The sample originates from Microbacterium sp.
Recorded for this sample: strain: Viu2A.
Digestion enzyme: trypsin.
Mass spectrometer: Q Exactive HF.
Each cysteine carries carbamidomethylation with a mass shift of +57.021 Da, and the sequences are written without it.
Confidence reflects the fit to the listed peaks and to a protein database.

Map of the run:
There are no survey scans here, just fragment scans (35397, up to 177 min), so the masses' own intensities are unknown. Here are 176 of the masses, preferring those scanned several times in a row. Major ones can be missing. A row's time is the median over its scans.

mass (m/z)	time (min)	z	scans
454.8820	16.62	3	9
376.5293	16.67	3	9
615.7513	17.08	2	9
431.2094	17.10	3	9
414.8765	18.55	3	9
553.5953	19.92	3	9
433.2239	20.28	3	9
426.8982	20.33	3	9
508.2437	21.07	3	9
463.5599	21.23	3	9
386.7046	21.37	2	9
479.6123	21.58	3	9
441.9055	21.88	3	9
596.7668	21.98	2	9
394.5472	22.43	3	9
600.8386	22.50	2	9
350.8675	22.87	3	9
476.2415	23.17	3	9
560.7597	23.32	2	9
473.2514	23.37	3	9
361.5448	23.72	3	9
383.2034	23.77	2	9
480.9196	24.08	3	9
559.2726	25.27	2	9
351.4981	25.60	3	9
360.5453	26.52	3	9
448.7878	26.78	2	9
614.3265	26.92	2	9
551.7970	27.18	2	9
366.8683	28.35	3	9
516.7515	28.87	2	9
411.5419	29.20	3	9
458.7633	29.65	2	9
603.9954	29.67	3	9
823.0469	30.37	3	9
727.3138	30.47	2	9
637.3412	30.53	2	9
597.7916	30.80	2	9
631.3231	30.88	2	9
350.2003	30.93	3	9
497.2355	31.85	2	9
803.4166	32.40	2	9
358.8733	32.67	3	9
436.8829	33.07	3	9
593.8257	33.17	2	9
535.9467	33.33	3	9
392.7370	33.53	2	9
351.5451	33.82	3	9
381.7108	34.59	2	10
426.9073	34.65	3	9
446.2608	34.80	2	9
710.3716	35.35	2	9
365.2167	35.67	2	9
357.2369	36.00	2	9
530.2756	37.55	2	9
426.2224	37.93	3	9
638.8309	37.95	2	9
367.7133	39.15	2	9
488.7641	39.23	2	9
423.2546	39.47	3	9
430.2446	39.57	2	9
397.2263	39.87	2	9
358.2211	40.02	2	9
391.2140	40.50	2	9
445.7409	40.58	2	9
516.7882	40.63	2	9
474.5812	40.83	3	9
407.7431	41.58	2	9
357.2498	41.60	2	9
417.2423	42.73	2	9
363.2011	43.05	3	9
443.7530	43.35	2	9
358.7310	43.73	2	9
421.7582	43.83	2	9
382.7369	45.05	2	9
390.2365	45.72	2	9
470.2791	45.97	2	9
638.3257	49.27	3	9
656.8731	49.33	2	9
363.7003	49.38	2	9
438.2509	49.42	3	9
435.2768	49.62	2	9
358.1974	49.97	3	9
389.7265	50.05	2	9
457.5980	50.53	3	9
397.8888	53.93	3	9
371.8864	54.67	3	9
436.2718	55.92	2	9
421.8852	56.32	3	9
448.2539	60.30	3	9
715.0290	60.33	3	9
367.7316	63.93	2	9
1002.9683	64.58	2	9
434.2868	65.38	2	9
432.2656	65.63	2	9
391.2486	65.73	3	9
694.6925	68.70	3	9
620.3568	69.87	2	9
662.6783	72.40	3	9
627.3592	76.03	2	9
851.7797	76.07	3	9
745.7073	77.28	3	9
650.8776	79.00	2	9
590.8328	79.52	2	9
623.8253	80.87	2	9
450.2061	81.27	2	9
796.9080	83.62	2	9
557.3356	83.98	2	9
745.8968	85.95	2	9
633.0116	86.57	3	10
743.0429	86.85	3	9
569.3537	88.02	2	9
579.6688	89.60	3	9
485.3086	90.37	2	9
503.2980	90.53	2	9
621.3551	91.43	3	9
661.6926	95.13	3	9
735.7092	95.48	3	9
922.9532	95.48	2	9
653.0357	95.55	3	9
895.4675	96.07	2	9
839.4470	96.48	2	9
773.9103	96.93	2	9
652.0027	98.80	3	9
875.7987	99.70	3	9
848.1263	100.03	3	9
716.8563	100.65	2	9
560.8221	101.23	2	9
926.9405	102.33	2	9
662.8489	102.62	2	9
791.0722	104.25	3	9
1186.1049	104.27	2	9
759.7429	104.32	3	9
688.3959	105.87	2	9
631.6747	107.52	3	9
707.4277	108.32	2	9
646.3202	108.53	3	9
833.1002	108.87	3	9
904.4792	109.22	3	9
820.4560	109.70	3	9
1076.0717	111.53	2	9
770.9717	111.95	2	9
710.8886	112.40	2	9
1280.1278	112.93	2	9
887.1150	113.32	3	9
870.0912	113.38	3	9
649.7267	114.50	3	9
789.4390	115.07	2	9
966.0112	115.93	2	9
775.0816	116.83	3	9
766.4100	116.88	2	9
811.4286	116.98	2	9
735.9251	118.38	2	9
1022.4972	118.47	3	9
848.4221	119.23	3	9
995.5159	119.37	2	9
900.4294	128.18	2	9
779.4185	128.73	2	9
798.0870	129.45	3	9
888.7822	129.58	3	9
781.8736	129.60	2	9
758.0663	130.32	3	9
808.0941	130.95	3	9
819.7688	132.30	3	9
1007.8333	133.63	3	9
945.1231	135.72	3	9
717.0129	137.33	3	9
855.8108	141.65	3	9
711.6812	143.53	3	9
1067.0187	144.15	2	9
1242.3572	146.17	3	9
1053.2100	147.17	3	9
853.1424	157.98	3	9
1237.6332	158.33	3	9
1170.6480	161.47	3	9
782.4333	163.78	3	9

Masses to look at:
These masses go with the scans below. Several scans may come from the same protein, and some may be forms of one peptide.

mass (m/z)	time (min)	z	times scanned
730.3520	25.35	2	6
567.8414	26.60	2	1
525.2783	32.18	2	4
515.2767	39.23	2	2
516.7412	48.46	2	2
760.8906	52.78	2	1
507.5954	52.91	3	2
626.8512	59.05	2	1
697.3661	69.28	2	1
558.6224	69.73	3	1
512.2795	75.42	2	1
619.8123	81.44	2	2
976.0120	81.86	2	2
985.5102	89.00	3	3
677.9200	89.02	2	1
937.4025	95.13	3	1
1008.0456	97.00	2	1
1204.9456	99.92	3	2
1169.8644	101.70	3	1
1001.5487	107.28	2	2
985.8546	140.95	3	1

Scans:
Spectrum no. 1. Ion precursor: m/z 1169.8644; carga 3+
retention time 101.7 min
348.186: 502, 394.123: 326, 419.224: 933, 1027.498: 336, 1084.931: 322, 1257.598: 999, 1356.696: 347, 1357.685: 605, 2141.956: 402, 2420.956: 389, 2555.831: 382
Peak assignments:
y3 348.186
int DYD 394.123
y4 419.224
b9 1027.498
b11 1257.598
b12 1356.696
Sequence: ELGELRDVDMVVYDEDFDYDDAAKDAVASNK (60%)

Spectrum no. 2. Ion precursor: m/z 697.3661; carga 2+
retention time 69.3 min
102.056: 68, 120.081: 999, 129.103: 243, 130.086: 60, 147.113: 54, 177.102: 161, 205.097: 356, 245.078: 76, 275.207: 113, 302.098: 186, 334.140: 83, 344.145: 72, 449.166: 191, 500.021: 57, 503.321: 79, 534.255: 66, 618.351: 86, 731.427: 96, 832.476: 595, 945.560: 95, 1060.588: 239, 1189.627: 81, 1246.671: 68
Peak assignments:
Imm-E 102.056
Imm-F 120.081
y1-H2O 129.103
y1-NH3 130.086
y1 147.113
a2 177.102
b2 205.097
int ED 245.078
y2 275.207
int GED 302.098
b3 334.140
int LDD 344.145
b4 449.166
y4 503.321
y5 618.351
y6 731.427
y7 832.476
y8 945.560
y9 1060.588
y10 1189.627
Sequence: FGEDITLDDLKK (99%)

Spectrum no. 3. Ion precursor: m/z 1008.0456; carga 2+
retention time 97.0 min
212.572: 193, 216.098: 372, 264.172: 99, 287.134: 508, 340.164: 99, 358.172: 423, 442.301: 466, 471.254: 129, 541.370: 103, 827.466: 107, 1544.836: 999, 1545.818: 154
Peak assignments:
b2 216.098
b3 287.134
b4-H2O 340.164
b4 358.172
y4 442.301
b5 471.254
y5 541.370
y8 827.466
y15 1544.836
Sequence: SQAALPLTSFATGNDVPVVK (90%)

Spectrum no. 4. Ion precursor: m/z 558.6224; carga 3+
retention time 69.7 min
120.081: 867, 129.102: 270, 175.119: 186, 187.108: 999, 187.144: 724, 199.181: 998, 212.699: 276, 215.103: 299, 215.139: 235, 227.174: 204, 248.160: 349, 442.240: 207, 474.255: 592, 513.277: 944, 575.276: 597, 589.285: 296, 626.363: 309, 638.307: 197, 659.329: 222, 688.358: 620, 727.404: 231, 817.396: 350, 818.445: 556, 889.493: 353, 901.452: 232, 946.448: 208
Peak assignments:
y1-H2O 129.102
y2 248.160
y4 442.240
y5 513.277
b4 575.276
y6 626.363
b5 688.358
y7 727.404
b6 817.396
b7 946.448
Sequence: MRTWLEETLAGHTK isolated at M+1 (99%)

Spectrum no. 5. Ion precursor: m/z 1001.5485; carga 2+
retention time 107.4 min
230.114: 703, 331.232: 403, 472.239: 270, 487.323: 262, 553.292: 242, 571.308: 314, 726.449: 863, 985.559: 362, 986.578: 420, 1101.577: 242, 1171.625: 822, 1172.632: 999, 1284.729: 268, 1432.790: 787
Peak assignments:
b3 230.114
y3 331.232
b5 472.239
y5 487.323
b6-H2O 553.292
b6 571.308
y8 726.449
y11 985.559
y13 1171.625
y13 isotope 1172.632
y14 1284.729
Sequence: SAAIEVFLADGTTPAAGVALK (90%)

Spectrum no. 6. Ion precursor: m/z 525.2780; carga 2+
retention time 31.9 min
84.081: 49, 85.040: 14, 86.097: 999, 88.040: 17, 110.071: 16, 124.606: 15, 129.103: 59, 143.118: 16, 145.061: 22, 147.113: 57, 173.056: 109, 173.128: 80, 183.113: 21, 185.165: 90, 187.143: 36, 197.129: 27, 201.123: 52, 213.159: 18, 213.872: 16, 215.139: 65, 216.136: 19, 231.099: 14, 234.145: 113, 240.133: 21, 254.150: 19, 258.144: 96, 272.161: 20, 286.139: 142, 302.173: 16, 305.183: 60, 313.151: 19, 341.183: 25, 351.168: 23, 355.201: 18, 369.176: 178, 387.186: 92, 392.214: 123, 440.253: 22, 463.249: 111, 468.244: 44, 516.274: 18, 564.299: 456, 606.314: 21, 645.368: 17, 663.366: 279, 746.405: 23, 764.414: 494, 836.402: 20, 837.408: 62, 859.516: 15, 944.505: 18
Peak assignments:
Imm-K-NH3 84.081
Imm-L/I 86.097
a1 88.040
y1-H2O 129.103
a2 145.061
y1 147.113
b2 173.056
int TV-CO 173.128
int TV-H2O 183.113
int LT-CO 187.143
int LT-H2O 197.129
int TV 201.123
int LT 215.139
y2-H2O 216.136
y2 234.145
int GLT-H2O 254.150
a3 258.144
int GLT 272.161
b3 286.139
int TVT 302.173
y3 305.183
b4-H2O 369.176
b4 387.186
y4 392.214
y5 463.249
b5-H2O 468.244
parent-H2O 2+ 516.274
y6 564.299
y7 663.366
y8-H2O 746.405
y8 764.414
Sequence: DGLTVTASASK (99%)

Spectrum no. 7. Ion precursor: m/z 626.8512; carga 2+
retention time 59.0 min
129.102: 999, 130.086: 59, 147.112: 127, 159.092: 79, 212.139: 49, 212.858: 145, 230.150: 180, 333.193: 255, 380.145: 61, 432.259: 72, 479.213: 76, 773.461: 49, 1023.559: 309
Peak assignments:
y1-H2O 129.102
y1-NH3 130.086
y1 147.112
Imm-W 159.092
b2-H2O 212.139
b2 230.150
y2 333.193
int SYE 380.145
y3 432.259
int SYEV 479.213
y6 773.461
y8 1023.559
Sequence: TKSYEVIVWK (99%)

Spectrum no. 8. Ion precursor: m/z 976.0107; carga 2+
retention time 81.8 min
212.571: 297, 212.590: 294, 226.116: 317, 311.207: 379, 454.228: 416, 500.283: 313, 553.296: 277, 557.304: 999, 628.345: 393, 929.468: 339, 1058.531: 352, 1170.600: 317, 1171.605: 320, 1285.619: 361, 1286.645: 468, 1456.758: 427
Peak assignments:
int PQ 226.116
int PAGID 454.228
y4 500.283
b6 553.296
y5 557.304
y6 628.345
y9 929.468
y11 1170.600
y11 isotope 1171.605
y12 1285.619
Sequence: VLDPAGIDLQDSVAGPQQK (90%)

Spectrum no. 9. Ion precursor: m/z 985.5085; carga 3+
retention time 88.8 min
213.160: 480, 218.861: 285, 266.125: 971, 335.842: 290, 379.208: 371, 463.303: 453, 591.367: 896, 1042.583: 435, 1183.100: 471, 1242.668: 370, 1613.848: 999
Peak assignments:
b2 213.160
int HQ 266.125
int IHQ 379.208
b4 463.303
b5 591.367
y9 1042.583
y15 1613.848
Sequence: VLIHQPAMGEAGHGQASDIEIQAAEILR (60%)

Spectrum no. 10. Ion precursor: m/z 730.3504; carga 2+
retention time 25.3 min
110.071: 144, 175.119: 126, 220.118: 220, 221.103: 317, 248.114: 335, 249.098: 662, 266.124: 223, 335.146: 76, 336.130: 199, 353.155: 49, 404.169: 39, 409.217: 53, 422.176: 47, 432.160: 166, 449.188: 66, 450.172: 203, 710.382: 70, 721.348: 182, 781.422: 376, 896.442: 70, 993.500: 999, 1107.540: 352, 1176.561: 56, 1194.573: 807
Peak assignments:
Imm-H 110.071
y1 175.119
b2-H2O 248.114
b2-NH3 249.098
b2 266.124
b3-H2O 335.146
b3-NH3 336.130
b3 353.155
y3 409.217
b4-H2O 449.188
b4-NH3 450.172
y6 710.382
parent-H2O 2+ 721.348
y7 781.422
y8 896.442
y9 993.500
y10 1107.540
y11-H2O 1176.561
y11 1194.573
Sequence: QHSNPDASTIYAR (99%)

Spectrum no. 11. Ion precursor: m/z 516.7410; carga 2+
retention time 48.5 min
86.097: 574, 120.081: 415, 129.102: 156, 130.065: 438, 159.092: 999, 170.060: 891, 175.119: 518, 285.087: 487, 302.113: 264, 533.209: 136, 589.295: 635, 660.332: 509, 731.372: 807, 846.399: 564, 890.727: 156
Peak assignments:
Imm-L/I 86.097
Imm-W 159.092
y1 175.119
b2 302.113
y5 589.295
y6 660.332
y7 731.372
y8 846.399
Sequence: WDAAGEIDR (99%)

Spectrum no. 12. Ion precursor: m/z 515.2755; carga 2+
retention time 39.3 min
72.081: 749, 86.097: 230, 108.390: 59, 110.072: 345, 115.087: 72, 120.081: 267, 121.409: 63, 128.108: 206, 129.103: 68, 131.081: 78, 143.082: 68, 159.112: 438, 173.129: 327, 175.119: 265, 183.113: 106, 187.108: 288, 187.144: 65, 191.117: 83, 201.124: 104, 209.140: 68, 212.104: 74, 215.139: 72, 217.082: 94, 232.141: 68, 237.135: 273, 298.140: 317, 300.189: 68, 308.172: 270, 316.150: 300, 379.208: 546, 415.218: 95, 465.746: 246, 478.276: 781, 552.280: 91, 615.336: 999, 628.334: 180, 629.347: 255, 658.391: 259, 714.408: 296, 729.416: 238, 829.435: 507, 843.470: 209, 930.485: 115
Peak assignments:
Imm-V 72.081
Imm-H 110.072
Imm-F 120.081
a2 173.129
y1 175.119
b2-H2O 183.113
b2 201.124
int VH-CO 209.140
int TD 217.082
y2 232.141
int VH 237.135
b3-H2O 298.140
y5 2+ 308.172
b3 316.150
y3 379.208
b4 415.218
y8 2+ 465.746
y4 478.276
b5 552.280
y5 615.336
y6 714.408
y7 829.435
y8 930.485
Sequence: VTDVHVFGR (99%)

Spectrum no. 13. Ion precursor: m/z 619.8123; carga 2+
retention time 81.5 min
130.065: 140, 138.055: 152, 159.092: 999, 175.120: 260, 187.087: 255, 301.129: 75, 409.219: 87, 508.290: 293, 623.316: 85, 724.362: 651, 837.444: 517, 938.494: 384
Peak assignments:
Imm-W 159.092
y1 175.120
b3 301.129
y3 409.219
y4 508.290
y5 623.316
y6 724.362
y7 837.444
y8 938.494
Sequence: GGWTLTDVAYR (99%)

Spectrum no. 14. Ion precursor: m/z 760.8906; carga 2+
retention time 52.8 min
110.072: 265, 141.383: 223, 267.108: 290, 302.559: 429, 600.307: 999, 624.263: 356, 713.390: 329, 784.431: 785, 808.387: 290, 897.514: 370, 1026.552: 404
Peak assignments:
Imm-H 110.072
int EH 267.108
y6 600.307
b5 624.263
y7 713.390
y8 784.431
b7 808.387
y9 897.514
y10 1026.552
Sequence: LDEHEIALGAPAER (90%)

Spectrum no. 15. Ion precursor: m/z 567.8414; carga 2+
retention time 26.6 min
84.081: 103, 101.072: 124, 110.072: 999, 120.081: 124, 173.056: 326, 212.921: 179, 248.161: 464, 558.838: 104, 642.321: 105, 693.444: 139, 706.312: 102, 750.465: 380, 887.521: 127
Peak assignments:
Imm-K-NH3 84.081
Imm-H 110.072
y2 248.161
parent-H2O 2+ 558.838
b7 693.444
b8 750.465
b9 887.521
Sequence: RGPVGLIGHTK (90%)

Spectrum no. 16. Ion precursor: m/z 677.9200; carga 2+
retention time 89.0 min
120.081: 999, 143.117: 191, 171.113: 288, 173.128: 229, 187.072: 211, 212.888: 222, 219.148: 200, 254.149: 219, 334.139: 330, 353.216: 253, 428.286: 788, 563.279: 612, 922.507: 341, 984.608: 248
Peak assignments:
a2 143.117
b2 171.113
b3-H2O 254.149
b4-H2O 353.216
y4 428.286
y10 984.608
Sequence: GITVSTVGLVPAIK (60%)

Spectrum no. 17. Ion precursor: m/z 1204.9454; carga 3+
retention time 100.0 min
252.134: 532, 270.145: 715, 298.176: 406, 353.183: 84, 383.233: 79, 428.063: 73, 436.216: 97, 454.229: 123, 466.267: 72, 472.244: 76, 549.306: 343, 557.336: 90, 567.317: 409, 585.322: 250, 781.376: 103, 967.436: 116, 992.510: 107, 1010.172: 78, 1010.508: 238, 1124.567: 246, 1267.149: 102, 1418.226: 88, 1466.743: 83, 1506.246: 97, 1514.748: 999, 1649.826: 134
Peak assignments:
int PAT-H2O 252.134
int PAT 270.145
b3-H2O 298.176
y7-H2O 2+ 353.183
b5-H2O 466.267
b6-H2O 567.317
b6 585.322
y10 992.510
y23 2+ 1124.567
y31-NH3 2+ 1506.246
y31 2+ 1514.748
Sequence: TTLPATPPATEGIDADEANLSALASGRPATVSASGFR (60%)

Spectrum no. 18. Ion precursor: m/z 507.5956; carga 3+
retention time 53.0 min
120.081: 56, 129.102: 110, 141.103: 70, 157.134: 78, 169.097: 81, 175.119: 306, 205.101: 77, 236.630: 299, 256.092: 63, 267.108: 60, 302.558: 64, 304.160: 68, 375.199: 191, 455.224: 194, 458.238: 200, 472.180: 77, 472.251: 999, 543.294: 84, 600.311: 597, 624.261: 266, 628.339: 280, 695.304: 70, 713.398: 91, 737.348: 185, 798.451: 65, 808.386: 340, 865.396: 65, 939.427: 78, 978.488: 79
The same neutral mass as scan 14, in a different charge state and at about the same time. Recurring here: scan 14's b5, b7, y6 and y7.
Peak assignments:
int AP-CO 141.103
int AP 169.097
y1 175.119
y4 2+ 236.630
int EH 267.108
y2 304.160
y3 375.199
y4-NH3 455.224
y4 472.251
y5 543.294
y6 600.311
b5 624.261
y7 713.398
b6 737.348
b7 808.386
b9 978.488
Sequence: LDEHEIALGAPAER (99%)

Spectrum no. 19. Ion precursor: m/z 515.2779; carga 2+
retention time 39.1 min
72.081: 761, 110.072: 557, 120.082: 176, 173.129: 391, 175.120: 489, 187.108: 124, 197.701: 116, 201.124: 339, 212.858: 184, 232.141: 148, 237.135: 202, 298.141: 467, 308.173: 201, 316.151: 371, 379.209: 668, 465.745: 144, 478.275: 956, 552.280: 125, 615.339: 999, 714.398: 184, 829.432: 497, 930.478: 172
The same precursor as scan 12 and at about the same time. Recurring here: scan 12's y2, y3, y4, y5, y5 2+, y7, y8 and y8 2+.
Peak assignments:
Imm-V 72.081
Imm-H 110.072
Imm-F 120.082
a2 173.129
y1 175.120
b2 201.124
y2 232.141
int VH 237.135
b3-H2O 298.141
y5 2+ 308.173
b3 316.151
y3 379.209
y8 2+ 465.745
y4 478.275
b5 552.280
y5 615.339
y7 829.432
y8 930.478
Sequence: VTDVHVFGR (99%)

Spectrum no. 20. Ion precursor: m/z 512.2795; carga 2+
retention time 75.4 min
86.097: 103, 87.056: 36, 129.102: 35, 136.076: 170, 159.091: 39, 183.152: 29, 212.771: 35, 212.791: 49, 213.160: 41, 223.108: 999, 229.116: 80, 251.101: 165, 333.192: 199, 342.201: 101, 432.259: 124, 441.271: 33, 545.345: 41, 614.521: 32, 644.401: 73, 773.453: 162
Against scan 7, the neutral mass is about 229.14 Da lighter. Recurring here: scan 7's y2, y3 and y6.
Peak assignments:
Imm-L/I 86.097
y1-H2O 129.102
Imm-Y 136.076
Imm-W 159.091
int VI 213.160
a2 223.108
int EV 229.116
b2 251.101
y2 333.192
int EVI 342.201
y3 432.259
int EVIV 441.271
y4 545.345
y5 644.401
y6 773.453
Sequence: SYEVIVWK (99%)

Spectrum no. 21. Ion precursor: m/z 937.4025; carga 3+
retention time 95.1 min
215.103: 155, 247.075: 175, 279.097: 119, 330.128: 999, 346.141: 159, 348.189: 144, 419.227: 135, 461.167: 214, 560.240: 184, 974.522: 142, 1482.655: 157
Peak assignments:
b2 215.103
int DM 247.075
int YD 279.097
b3 330.128
int VDM 346.141
y3 348.189
y4 419.227
b4 461.167
b5 560.240
y10 974.522
y14 1482.655
Sequence: DVDMVVYDEDFDYDDAAKDAVASNK (90%)

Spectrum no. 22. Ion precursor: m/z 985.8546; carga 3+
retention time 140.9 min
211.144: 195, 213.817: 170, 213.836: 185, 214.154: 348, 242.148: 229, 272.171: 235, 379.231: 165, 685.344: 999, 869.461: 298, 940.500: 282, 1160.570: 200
Peak assignments:
int PL 211.144
int IAG 242.148
y2 272.171
b4-H2O 379.231
y6 685.344
y8 869.461
y9 940.500
y11 1160.570
Sequence: SVPLIAGAESVTIAADDLAGYAALPCGVPR isolated at M+1 (60%)

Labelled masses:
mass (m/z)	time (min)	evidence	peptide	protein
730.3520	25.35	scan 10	QHSNPDASTIYAR	Htaa domain-containing protein (A0AAD3X0I5)
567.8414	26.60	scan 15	RGPVGLIGHTK	ferredoxin--NADP(+) reductase (A0AAJ5SKX8)
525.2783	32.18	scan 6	DGLTVTASASK	Htaa domain-containing protein (A0AAD3X0I5)
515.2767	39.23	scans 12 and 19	VTDVHVFGR	ferredoxin--NADP(+) reductase (A0AAJ5SKX8)
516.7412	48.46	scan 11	WDAAGEIDR	Acyl-CoA dehydrogenase (A0AAD3ZY67)
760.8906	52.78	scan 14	LDEHEIALGAPAER	ferredoxin--NADP(+) reductase (A0AAJ5SKX8)
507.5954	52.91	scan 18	LDEHEIALGAPAER	ferredoxin--NADP(+) reductase (A0AAJ5SKX8)
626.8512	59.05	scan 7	TKSYEVIVWK	Htaa domain-containing protein (A0AAD3X0I5)
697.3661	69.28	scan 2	FGEDITLDDLKK	ferredoxin--NADP(+) reductase (A0AAJ5SKX8)
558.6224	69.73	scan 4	MRTWLEETLAGHTK isolated at M+1	ATP-dependent Clp protease proteolytic subunit (A0ACD4BAA0)
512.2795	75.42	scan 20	SYEVIVWK	Htaa domain-containing protein (A0AAD3X0I5)
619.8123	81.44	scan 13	GGWTLTDVAYR	Htaa domain-containing protein (A0AAD3X0I5)
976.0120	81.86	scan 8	VLDPAGIDLQDSVAGPQQK	Large extracellular alpha-helical protein (A0AAD3X449)
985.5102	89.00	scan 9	VLIHQPAMGEAGHGQASDIEIQAAEILR (uncertain)	ATP-dependent Clp protease proteolytic subunit (A0ACD4BAA0), if the peptide is right
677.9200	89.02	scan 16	GITVSTVGLVPAIK (uncertain)	rlmN, if the peptide is right
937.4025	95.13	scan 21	DVDMVVYDEDFDYDDAAKDAVASNK	ferredoxin--NADP(+) reductase (A0AAJ5SKX8)
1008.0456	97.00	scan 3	SQAALPLTSFATGNDVPVVK	Large extracellular alpha-helical protein (A0AAD3X449)
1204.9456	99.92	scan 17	TTLPATPPATEGIDADEANLSALASGRPATVSASGFR (uncertain)	Htaa domain-containing protein (A0AAD3X0I5), if the peptide is right
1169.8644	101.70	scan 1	ELGELRDVDMVVYDEDFDYDDAAKDAVASNK (uncertain)	ferredoxin--NADP(+) reductase (A0AAJ5SKX8), if the peptide is right
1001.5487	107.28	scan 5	SAAIEVFLADGTTPAAGVALK	Htaa domain-containing protein (A0AAD3X0I5)
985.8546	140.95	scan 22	SVPLIAGAESVTIAADDLAGYAALPCGVPR isolated at M+1 (uncertain)	Large extracellular alpha-helical protein (A0AAD3X449), if the peptide is right

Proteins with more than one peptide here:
- Scans 2, 12, 14, 15, 18, 19 and 21: 5 peptides of ferredoxin--NADP(+) reductase (PWF71_13845, A0AAJ5SKX8, Microbacterium maritypicum). These scans cover residues 81-92, 187-195, 216-240, 368-378 and 426-439 of its 457 residues. Scan 1 may belong here too.
- Scans 3 and 8: 2 peptides of Large extracellular alpha-helical protein (F6W70_05900, A0AAD3X449, Microbacterium maritypicum). These scans cover residues 202-221 and 240-258 of its 461 residues. Scan 22 may belong here too.
- Scans 5, 6, 7, 10, 13 and 20: 6 peptides of Htaa domain-containing protein (F6W70_11720, A0AAD3X0I5, Microbacterium maritypicum). These scans cover residues 202-222, 373-383, 437-459 and 1190-1200 of its 1398 residues. Scan 17 may belong here too.